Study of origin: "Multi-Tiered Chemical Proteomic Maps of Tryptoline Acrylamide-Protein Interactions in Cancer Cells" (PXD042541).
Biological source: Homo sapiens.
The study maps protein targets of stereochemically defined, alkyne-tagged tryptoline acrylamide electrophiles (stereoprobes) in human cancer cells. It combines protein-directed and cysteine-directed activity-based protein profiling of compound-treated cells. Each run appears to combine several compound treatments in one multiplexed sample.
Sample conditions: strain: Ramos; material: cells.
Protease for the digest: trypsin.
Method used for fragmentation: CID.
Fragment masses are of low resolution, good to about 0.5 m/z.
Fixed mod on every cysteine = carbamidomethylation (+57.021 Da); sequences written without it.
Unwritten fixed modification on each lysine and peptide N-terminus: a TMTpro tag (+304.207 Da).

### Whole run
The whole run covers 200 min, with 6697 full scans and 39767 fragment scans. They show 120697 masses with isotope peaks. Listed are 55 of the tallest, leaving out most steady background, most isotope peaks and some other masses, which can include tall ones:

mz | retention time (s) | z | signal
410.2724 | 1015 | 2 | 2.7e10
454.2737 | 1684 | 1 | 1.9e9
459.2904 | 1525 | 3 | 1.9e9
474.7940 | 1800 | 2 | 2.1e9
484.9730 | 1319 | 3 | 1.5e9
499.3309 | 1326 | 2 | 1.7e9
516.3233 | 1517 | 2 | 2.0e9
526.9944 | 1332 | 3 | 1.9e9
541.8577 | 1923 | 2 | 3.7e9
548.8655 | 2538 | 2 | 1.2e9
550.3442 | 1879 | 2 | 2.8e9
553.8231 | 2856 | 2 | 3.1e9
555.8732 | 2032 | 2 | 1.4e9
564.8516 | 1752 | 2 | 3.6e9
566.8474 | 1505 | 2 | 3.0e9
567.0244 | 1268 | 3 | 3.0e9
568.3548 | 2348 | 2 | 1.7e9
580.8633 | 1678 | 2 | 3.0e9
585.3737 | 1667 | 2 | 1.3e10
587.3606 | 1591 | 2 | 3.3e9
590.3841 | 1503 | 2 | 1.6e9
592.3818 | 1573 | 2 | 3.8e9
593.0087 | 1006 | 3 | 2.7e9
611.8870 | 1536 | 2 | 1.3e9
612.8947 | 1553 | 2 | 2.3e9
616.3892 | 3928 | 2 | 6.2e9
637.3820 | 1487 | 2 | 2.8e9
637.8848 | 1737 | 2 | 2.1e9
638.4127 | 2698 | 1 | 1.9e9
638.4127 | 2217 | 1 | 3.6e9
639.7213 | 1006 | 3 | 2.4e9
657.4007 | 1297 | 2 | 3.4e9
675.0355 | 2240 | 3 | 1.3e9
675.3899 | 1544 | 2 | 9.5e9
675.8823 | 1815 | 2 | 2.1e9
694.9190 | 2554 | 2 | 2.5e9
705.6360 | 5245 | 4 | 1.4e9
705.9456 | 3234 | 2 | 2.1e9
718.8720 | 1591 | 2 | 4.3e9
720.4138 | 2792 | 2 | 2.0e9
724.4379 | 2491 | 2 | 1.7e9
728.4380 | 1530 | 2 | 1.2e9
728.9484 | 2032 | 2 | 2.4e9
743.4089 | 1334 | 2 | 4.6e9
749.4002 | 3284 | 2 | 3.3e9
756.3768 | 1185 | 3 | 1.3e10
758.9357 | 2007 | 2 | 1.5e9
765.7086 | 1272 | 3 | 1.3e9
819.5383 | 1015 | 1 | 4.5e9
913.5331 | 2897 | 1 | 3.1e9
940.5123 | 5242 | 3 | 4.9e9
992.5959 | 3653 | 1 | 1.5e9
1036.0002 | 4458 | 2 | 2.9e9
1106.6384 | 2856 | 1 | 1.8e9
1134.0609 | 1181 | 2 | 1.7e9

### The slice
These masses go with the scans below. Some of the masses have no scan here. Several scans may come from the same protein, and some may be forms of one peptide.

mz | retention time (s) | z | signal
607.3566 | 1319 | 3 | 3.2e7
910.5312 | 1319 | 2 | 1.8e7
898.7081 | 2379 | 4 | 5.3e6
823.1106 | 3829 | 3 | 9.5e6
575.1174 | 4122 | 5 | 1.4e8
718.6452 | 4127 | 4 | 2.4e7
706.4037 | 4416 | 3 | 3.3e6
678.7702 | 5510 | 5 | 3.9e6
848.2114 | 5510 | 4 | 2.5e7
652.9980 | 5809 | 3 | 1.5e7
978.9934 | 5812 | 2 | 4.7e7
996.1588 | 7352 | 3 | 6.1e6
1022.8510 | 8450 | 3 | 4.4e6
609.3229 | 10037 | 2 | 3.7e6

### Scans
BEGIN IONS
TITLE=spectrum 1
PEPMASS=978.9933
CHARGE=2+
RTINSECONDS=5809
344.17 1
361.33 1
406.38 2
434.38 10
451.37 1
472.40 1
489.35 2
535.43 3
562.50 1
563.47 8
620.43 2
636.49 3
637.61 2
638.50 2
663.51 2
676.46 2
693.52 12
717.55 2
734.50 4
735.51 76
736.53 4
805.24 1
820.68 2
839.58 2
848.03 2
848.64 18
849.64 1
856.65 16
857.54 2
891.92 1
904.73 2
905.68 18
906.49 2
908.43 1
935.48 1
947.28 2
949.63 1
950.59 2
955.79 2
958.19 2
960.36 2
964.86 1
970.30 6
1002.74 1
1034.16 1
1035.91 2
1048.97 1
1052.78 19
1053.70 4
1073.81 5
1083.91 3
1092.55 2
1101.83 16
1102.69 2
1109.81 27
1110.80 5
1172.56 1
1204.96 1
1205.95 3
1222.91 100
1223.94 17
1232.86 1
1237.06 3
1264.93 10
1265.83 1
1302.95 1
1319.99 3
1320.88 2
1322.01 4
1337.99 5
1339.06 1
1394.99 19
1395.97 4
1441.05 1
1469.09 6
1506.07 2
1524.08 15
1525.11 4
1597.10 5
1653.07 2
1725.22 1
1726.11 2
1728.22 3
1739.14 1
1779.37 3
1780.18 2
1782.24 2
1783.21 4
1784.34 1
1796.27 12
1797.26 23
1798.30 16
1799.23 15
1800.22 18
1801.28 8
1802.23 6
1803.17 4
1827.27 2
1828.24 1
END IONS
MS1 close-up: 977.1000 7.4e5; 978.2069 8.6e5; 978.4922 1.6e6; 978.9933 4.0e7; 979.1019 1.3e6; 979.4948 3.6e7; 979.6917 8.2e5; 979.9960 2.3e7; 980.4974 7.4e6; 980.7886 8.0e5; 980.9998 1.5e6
Candidate: EEGDLGPVYGFQWR [99%]
Assignments: y10 (1222.91) | b4 (735.51) | y9 (1109.81) | y8 (1052.78) | y12 (1394.99) | b6 (905.68) | b5 (848.64) | y10 M+1 (1223.94) | y6 (856.65) | b8 (1101.83) | y13 (1524.08) | y5 (693.52) | b9 (1264.93) | b1 (434.38) | b2 (563.47) | prec-18(2+) (970.30) | b11 (1469.09) | y9 M+1 (1110.80) | y11 (1337.99) | a8 (1073.81) | b12 (1597.10) | b4 M+1 (736.53) | b13 (1783.21) | b10 (1322.01) | y12 M+1 (1395.97) | y8 M+1 (1053.70) | y13 M+1 (1525.11) | b8-18 (1083.91) | y11-18 (1319.99) | y4 (636.49) | a2 (535.43) | y10-17 (1205.95) | y6-17 (839.58) | y7 (955.79) | y13-18 (1506.07) | y6 M+1 (857.54) | y3 (489.35) | b8 M+1 (1102.69) | b3 (620.43) | b6 M+1 (906.49) | b9 M+1 (1265.83) | b5 M+1 (849.64) | b13 M+1 (1784.34) | y11 M+1 (1339.06)

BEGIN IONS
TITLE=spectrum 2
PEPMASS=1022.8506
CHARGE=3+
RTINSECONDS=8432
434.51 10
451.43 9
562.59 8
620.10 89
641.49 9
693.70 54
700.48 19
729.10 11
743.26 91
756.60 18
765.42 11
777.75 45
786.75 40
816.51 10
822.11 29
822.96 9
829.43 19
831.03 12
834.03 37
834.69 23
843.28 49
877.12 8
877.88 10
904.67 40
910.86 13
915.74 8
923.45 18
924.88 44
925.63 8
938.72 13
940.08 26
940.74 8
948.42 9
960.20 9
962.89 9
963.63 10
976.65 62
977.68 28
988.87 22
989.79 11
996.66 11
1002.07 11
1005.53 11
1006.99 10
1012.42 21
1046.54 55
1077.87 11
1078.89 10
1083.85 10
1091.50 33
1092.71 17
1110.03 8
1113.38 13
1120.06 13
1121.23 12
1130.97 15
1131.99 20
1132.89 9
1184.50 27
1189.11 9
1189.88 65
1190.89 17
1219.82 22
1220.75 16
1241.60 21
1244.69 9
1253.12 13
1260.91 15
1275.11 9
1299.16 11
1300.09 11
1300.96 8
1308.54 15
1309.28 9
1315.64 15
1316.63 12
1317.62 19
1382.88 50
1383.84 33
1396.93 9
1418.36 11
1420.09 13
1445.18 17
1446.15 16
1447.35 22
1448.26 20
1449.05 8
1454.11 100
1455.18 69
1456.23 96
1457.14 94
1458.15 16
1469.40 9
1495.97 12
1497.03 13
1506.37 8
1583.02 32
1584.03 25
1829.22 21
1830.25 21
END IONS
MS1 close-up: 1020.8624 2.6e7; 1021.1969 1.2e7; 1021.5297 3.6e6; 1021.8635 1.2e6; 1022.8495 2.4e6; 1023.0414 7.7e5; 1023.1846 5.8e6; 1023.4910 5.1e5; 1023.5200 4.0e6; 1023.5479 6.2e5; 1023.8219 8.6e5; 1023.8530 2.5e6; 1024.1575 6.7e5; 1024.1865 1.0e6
Candidate: EEQKDFVSLYQDFENFYTR [99%]
Assignments: b7(2+) (743.26) | b5(2+) (620.10) | y7 (976.65) | b12(2+) (1046.54) | b6(2+) (693.70) | y10 (1382.88) | b9(2+) (843.28) | b10(2+) (924.88) | b8(2+) (786.75) | y10 M+1 (1383.84) | y8 (1091.50) | y12 (1583.02) | y7 M+1 (977.68) | b14(2+) (1184.50) | y12 M+1 (1584.03) | b11(2+) (988.87) | y9 (1219.82) | y14 M+1 (1830.25) | b15(2+) (1241.60) | y14 (1829.22) | y5 (700.48) | y18(2+) (1317.62) | y6 (829.43) | y9 M+1 (1220.75) | y11 M+1 (1497.03) | y17(2+) (1253.12) | b13(2+) (1120.06) | y11 (1495.97) | b1 (434.51) | b4(2+) (562.59)

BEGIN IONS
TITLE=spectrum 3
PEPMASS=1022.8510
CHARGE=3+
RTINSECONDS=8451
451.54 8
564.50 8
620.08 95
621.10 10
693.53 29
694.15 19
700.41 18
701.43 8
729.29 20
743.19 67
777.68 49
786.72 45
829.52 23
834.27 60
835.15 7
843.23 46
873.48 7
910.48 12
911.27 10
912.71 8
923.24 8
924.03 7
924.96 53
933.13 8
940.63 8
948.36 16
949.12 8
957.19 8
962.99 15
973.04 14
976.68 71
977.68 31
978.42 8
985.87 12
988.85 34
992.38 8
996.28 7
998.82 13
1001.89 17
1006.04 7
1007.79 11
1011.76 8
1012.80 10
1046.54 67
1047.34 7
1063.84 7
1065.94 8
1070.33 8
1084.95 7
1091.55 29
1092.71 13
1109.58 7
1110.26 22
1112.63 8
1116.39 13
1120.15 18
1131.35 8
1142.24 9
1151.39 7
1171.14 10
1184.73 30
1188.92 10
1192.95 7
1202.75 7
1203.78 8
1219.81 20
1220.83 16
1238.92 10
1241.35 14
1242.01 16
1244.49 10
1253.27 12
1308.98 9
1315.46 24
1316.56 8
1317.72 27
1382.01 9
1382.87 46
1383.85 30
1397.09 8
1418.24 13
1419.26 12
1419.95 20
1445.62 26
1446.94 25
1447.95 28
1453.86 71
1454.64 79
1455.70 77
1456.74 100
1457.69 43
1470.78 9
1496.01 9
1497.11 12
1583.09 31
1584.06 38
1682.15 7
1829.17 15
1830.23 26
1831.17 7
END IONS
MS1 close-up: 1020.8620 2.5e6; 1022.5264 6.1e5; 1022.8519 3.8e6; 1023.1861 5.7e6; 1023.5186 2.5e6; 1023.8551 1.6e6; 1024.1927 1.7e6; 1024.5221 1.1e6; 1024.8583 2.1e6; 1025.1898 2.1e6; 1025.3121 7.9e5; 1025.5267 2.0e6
The same precursor as scan 2 and at about the same time. Recurring here: scan 2's y6, y7, y8, y9, y10, y11, y12 and y14.
Candidate: EEQKDFVSLYQDFENFYTR [99%]
Assignments: b5(2+) (620.08) | y7 (976.68) | b7(2+) (743.19) | b12(2+) (1046.54) | b9-18(2+) (834.27) | b10(2+) (924.96) | y10 (1382.87) | b9(2+) (843.23) | b8(2+) (786.72) | b11(2+) (988.85) | y7 M+1 (977.68) | y12 (1583.09) | y10 M+1 (1383.85) | b6(2+) (693.53) | y8 (1091.55) | b10-18 (1830.23) | b18(2+) (1446.94) | y6 (829.52) | y9 (1219.81) | y5 (700.41) | y14 (1829.17) | b15(2+) (1241.35) | y8 M+1 (1092.71) | b5 (1238.92) | y16(2+) (1188.92) | y11 (1496.01) | y5 M+1 (701.43) | y9-17 (1202.75) | y13 (1682.15)

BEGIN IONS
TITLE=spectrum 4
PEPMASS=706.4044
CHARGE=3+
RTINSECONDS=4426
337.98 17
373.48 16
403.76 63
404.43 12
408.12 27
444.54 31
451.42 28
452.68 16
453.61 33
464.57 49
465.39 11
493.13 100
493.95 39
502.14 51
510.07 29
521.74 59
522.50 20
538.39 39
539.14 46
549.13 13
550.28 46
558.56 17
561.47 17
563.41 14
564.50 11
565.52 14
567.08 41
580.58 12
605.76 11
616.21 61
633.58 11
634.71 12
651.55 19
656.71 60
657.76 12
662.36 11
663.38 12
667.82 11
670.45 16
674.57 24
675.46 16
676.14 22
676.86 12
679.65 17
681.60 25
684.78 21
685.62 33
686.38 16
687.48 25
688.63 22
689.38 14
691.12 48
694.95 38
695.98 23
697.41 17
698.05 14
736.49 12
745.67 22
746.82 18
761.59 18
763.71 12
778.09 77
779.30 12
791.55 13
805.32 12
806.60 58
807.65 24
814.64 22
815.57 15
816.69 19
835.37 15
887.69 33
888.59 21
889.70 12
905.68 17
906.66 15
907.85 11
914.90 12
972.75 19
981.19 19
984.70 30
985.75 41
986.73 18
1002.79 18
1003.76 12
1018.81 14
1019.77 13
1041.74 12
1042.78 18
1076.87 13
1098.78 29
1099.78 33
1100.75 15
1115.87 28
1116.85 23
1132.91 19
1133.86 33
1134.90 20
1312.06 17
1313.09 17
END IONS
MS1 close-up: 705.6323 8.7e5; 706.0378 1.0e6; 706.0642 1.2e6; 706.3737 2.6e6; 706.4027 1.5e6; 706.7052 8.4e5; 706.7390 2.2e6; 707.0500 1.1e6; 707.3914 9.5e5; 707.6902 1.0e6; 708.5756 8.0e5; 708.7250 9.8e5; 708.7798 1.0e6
Candidate: GGLVGQAPMPVPEEK [99%]
Assignments: b8(2+) (493.13) | y8(2+) (616.21) | b11(2+) (656.71) | y4 (806.60) | y6(2+) (502.14) | y7 (1133.86) | y5(2+) (453.61) | b7 (887.69) | b7(2+) (444.54) | b8 or y6-18 (984.70) | b9 (1115.87) | y1 (451.42) | y4 M+1 (807.65) | b9 M+1 (1116.85) | b7 M+1 (888.59) | y7 M+1 (1134.90) | b6 (816.69) | y9(2+) (651.55) | y6 (1002.79) | b9(2+) or y7-18(2+) (558.56) | y5 (905.68) | y6 M+1 (1003.76) | y2 (580.58)

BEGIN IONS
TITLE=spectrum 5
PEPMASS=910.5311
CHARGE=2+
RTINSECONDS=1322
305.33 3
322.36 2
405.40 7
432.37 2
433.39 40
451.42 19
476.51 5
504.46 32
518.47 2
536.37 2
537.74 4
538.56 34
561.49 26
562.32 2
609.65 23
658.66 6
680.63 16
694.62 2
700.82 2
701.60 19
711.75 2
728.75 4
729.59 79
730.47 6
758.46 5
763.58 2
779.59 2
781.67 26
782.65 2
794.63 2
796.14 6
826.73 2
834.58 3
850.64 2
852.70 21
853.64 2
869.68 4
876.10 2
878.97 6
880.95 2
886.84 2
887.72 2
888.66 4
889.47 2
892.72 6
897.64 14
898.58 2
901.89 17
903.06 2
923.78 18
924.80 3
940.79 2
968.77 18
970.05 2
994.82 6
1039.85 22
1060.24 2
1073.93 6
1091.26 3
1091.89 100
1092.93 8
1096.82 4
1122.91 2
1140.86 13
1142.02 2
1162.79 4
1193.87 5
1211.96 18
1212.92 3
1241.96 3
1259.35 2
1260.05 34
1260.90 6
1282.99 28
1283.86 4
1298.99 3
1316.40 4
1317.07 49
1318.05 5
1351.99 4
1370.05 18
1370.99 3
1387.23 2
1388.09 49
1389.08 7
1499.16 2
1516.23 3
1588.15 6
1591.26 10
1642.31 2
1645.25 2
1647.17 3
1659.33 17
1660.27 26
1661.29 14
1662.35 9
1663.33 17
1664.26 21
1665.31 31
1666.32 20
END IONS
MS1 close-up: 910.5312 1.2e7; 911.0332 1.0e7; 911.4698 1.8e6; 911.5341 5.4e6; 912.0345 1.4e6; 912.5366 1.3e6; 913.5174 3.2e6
Candidate: QAGPAPAAATAASK [99%]
Assignments: y9 (1091.89) | b5 (729.59) | y12 (1317.07) | y13 (1388.09) | b1 (433.39) | y11 (1260.05) | y2 (538.56) | b2 (504.46) | b12 (1282.99) | b3 (561.49) | y5 (781.67) | y3 (609.65) | b9 (1039.85) | y6 (852.70) | y1 (451.42) | a5 (701.60) | b11 (1211.96) | b13 (1370.05) | y7 (923.78) | b8 (968.77) | prec-18(2+) (901.89) | y4 (680.63) | b7 (897.64) | b10 (1140.86) | y9 M+1 (1092.93) | y13 M+1 (1389.08) | a1 (405.40) | b5 M+1 (730.47) | y11 M+1 (1260.90) | y9-18 (1073.93) | b4 (658.66) | y8 (994.82) | y12 M+1 (1318.05) | a2 (476.51) | b11-18 (1193.87) | a7 (869.68) | y10 (1162.79) | b13-18 (1351.99) | b12 M+1 (1283.86) | y6-18 (834.58) | y12-18 (1298.99) | y11-18 (1241.96) | y7 M+1 (924.80) | b11 M+1 (1212.92) | b3 M+1 (562.32) | y13(2+) (694.62) | b5-18 (711.75) | b7 M+1 (898.58) | b10 M+1 (1142.02) | y5 M+1 (782.65) | y6 M+1 (853.64)

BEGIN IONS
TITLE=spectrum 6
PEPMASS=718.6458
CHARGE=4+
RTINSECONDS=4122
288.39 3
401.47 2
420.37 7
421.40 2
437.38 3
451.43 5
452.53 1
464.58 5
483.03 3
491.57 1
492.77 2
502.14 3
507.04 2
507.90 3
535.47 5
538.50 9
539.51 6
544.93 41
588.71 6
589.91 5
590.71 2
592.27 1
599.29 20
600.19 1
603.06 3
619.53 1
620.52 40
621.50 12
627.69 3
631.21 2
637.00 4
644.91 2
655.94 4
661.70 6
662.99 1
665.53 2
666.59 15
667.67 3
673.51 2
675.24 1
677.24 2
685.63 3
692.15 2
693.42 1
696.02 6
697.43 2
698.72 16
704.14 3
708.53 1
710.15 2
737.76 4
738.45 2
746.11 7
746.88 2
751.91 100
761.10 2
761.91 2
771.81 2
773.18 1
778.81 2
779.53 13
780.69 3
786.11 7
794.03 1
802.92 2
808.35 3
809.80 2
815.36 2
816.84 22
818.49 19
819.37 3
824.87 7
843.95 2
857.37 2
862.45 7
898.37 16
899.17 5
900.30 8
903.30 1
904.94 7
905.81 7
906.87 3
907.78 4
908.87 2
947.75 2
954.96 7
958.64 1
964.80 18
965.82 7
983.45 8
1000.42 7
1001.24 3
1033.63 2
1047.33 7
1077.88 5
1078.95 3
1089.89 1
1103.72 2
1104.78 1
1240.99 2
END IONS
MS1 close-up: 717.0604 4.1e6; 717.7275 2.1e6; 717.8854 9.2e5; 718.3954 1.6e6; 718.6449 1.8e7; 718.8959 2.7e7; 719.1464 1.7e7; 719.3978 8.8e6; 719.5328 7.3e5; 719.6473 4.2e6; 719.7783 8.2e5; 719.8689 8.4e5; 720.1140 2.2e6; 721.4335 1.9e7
Candidate: DAEPRPPHGELQYLGQIQHILR [99%]
Assignments: y19(3+) (751.91) | b12(3+) (544.93) | b3 (620.52) | b12(2+) (816.84) | b13(3+) (599.29) | y21(3+) (818.49) | y8 (964.80) | b13(2+) (898.37) | b16(3+) (698.72) | y5 (666.59) | y6 (779.53) | b3 M+1 (621.50) | y4 (538.50) | b21(3+) (900.30) | b16(2+) (1047.33) | y8 M+1 (965.82) | b1 (420.37) | b10(2+) (696.02) | y9 (1077.88) | y7 (907.78) | y6 M+1 (780.69) | y5 M+1 (667.67) | b5(2+) (437.38) | y2 (288.39) | y9 M+1 (1078.95) | y7 M+1 (908.87) | y3 (401.47) | b1 M+1 (421.40)

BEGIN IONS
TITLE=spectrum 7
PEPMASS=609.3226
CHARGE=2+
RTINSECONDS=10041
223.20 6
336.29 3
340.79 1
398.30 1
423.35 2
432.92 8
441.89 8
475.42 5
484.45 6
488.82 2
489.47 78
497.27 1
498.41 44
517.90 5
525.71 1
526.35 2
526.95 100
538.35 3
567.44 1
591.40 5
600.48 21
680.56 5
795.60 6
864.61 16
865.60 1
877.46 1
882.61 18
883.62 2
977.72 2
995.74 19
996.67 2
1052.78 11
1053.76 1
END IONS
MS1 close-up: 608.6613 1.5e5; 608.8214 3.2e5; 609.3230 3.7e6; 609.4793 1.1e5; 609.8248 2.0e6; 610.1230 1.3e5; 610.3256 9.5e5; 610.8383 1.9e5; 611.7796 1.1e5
Candidate: DFLDSLGF [99%]
Assignments: prec-18(2+) (600.48) | b6 (995.74) | b5 (882.61) | b5-18 (864.61) | b7 (1052.78) | y2 (223.20) | b4 (795.60) | b3 (680.56) | y5 (538.35) | y3 (336.29) | y4 (423.35) | b6-18 (977.72) | b5 M+1 (883.62) | b6 M+1 (996.67) | b2 (567.44) | b7 M+1 (1053.76)

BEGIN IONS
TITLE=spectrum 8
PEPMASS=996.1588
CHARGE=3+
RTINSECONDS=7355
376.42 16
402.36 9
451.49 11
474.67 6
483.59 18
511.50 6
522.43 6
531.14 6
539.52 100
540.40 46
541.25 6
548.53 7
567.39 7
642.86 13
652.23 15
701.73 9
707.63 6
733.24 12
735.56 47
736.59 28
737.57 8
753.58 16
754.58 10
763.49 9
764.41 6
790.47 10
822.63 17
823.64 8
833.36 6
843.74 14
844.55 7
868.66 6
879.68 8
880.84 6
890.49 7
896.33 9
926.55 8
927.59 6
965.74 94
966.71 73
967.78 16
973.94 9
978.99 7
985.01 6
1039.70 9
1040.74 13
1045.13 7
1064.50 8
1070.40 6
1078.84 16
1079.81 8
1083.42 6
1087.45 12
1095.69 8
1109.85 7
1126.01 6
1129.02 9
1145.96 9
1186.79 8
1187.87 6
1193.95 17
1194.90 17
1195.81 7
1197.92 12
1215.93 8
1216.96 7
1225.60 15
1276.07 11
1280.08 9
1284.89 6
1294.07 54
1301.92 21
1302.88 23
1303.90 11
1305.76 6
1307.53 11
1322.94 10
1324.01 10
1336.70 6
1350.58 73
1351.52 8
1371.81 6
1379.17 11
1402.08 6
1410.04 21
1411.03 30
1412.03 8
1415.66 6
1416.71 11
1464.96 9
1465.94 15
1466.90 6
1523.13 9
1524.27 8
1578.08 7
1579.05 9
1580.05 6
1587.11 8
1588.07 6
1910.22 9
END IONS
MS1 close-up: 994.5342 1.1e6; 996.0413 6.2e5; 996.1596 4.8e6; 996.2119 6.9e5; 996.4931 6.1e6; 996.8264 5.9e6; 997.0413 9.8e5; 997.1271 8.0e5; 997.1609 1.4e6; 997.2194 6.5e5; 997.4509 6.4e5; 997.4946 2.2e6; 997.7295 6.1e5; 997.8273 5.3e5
Candidate: AYPVSGCFDYLSEDLPDTIHIGGR [99%]
Assignments: y5 or b2 (539.52) | y9 (965.74) | y9 M+1 (966.71) | b4 (735.56) | y13 (1410.04) | b9 (1301.92) | y9(2+) (483.59) | b5 (822.63) | y11 (1193.95) | b1 (376.42) | y10 (1078.84) | y7 (753.58) | y15(2+) (843.74) | b10(2+) (733.24) | y12 M+1 (1324.01) | y12 (1322.94) | y7 M+1 (754.58) | b7 (1039.70) | b10 (1464.96) | y4 (402.36) | y10 M+1 (1079.81) | b5 M+1 (823.64) | b8 (1186.79) | b6 (879.68) | b11 (1578.08) | y19(2+) (1083.42) | a4 (707.63) | y8 (868.66) | b8 M+1 (1187.87) | a2 (511.50) | y5-17 (522.43)

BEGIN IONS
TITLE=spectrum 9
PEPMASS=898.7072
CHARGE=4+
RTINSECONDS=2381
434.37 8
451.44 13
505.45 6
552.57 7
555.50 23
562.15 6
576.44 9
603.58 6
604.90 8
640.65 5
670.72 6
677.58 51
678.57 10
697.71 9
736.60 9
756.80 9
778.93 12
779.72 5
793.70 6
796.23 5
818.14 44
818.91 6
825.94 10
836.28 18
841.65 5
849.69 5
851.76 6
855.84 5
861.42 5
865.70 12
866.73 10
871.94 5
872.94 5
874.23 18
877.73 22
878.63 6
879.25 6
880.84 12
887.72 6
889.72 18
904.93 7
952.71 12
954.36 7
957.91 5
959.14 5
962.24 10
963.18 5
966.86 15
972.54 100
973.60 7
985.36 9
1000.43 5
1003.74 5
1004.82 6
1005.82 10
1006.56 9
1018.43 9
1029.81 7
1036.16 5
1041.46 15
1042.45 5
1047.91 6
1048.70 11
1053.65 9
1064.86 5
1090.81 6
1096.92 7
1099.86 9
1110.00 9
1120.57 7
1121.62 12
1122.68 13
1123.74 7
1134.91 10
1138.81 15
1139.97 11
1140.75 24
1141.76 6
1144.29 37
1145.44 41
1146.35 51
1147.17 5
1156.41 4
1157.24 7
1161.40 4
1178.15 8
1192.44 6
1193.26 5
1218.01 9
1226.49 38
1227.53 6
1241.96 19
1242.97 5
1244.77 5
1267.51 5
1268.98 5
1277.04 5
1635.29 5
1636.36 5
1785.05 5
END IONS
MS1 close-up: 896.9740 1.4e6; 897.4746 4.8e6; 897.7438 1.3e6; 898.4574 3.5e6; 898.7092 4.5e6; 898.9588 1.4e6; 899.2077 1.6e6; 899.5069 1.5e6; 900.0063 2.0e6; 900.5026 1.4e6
Candidate: EAACESSTPSWASDHN(deam)YNAVKPEK [80%]; else EAACESSTPSWASDHNYNAVKPEK at M+1 [10%]
Assignments (best match): y3 (677.58) | y16(2+) (1226.49) | b8 (1140.75) | y4(2+) (555.50) | b8-18 (1122.68) | y1 (451.44) | b6 (952.71) | b5 (865.70) | y3 M+1 (678.57) | y14(2+) (1134.91) | y16-18(2+) (1218.01) | y7(2+) (697.71) | y4 (1110.00) | b3 (576.44) | b4 (736.60) | b1 (434.37) | y15(2+) (1178.15) | b8-18 M+1 (1123.74) | b18(2+) (1157.24) | b2 (505.45) | b8 M+1 (1141.76) | y6(2+) (640.65)

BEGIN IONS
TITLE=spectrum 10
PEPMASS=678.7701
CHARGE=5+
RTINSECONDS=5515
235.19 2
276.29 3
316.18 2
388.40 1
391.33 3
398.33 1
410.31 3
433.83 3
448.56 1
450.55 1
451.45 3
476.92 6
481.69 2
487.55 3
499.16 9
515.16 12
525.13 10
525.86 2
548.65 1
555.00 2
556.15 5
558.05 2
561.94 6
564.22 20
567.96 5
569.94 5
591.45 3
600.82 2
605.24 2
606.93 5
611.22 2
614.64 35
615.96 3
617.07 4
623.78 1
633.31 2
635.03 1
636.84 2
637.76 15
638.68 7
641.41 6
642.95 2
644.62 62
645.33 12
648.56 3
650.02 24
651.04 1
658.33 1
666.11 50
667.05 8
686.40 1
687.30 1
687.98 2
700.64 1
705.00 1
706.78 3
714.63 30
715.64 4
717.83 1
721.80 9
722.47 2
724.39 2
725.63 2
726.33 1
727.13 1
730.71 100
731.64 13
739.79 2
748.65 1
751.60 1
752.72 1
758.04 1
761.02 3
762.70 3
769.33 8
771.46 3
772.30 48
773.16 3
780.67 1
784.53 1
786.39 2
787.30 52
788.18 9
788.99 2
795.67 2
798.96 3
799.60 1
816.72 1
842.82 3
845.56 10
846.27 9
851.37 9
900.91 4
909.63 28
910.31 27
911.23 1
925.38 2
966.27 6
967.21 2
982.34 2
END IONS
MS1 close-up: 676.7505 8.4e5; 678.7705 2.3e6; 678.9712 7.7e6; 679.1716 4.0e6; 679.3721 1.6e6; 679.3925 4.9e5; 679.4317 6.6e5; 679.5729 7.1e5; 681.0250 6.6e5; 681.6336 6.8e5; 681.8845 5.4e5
Candidate: IDDFKAEDFQIEGYNPHPTIK [99%]
Assignments: y10(2+) (730.71) | y11(2+) (787.30) | y9(2+) (666.11) | b8(2+) (772.30) | b5(2+) (614.64) | b7(2+) (714.63) | b10(2+) (909.63) | b6(2+) (650.02) | y2 (564.22) | y8(2+) (637.76) | b9(2+) (845.56) | y11(3+) (525.13) | y6(2+) (499.16) | y12(2+) (851.37) | b11(2+) (966.27) | y1 (451.45)

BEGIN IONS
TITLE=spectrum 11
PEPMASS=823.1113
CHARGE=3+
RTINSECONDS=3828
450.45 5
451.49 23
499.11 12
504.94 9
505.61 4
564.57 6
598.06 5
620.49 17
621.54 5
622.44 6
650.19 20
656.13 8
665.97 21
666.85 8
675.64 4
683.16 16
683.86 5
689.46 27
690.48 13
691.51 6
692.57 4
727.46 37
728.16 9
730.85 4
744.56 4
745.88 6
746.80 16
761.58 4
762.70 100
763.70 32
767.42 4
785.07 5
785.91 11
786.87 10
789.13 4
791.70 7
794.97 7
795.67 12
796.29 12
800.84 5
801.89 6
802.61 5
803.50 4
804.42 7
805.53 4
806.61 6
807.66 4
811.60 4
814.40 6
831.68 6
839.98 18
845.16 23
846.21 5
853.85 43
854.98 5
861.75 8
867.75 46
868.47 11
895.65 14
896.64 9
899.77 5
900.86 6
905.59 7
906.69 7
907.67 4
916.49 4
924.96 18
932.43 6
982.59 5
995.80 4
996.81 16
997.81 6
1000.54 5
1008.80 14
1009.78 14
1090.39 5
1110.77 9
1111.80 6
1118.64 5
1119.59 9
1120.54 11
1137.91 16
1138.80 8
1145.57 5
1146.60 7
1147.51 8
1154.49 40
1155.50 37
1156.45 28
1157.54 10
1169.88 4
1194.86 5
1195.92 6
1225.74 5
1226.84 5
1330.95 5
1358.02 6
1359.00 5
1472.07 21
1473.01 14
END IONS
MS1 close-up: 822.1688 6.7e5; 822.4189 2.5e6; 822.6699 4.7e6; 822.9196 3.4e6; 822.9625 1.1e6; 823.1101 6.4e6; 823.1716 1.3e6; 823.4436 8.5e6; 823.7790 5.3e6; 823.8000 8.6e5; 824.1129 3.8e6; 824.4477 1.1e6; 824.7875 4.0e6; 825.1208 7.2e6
Against scan 10, this peptide measures about 922.50 Da lighter. Recurring here: scan 10's y1, y2, y6(2+) and y9(2+). Moved by the same mass, divided by the ion's charge: that scan's b11(2+) to 504.94 (b6(2+) here).
Candidate: AEDFQIEGYNPHPTIK [99%]
Assignments: y4 (762.70) | b12(2+) (853.85) | b10-18(2+) (727.46) | y4 M+1 (763.70) | y1 (451.49) | y9(2+) (665.97) | y13(2+) (924.96) | b3 (620.49) | y6 (996.81) | b5 (895.65) | b6 (1008.80) | y6(2+) (499.11) | b6(2+) (504.94) | y7 (1110.77) | b5 M+1 (896.64) | y6 M+1 (997.81) | y2 (564.57) | y7 M+1 (1111.80) | b8 (1194.86) | b8(2+) (598.06) | b11(2+) (785.07) | y9 (1330.95) | b3 M+1 (621.54) | y5 (899.77) | b2 (505.61)

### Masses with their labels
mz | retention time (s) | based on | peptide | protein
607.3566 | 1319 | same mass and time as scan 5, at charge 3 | QAGPAPAAATAASK | DIDO1
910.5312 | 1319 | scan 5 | QAGPAPAAATAASK | DIDO1
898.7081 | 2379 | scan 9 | EAACESSTPSWASDHN(deam)YNAVKPEK (uncertain) | DIDO1
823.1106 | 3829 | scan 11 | AEDFQIEGYNPHPTIK | TYMS
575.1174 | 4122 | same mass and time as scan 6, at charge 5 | DAEPRPPHGELQYLGQIQHILR | TYMS
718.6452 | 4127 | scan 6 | DAEPRPPHGELQYLGQIQHILR | TYMS
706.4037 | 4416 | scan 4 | GGLVGQAPMPVPEEK | DIDO1
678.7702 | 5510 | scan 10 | IDDFKAEDFQIEGYNPHPTIK | TYMS
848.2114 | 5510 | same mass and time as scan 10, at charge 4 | IDDFKAEDFQIEGYNPHPTIK | TYMS
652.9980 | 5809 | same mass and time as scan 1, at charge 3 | EEGDLGPVYGFQWR | TYMS
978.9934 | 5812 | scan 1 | EEGDLGPVYGFQWR | TYMS
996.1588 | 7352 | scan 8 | AYPVSGCFDYLSEDLPDTIHIGGR | DIDO1
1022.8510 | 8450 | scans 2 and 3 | EEQKDFVSLYQDFENFYTR | SPTLC2
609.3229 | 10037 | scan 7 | DFLDSLGF | TYMS

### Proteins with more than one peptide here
- Scans 1, 6, 7, 10 and 11: 5 peptides of Thymidylate synthase (TYMS, P04818). These scans cover residues 21-42, 116-123, 127-140 and 288-308 of its 313 residues.
- Scans 4, 5, 8 and 9: 4 peptides of Death-inducer obliterator 1 (DIDO1, Q9BTC0). These scans cover residues 495-518, 613-626, 1073-1096 and 1598-1612 of its 2240 residues.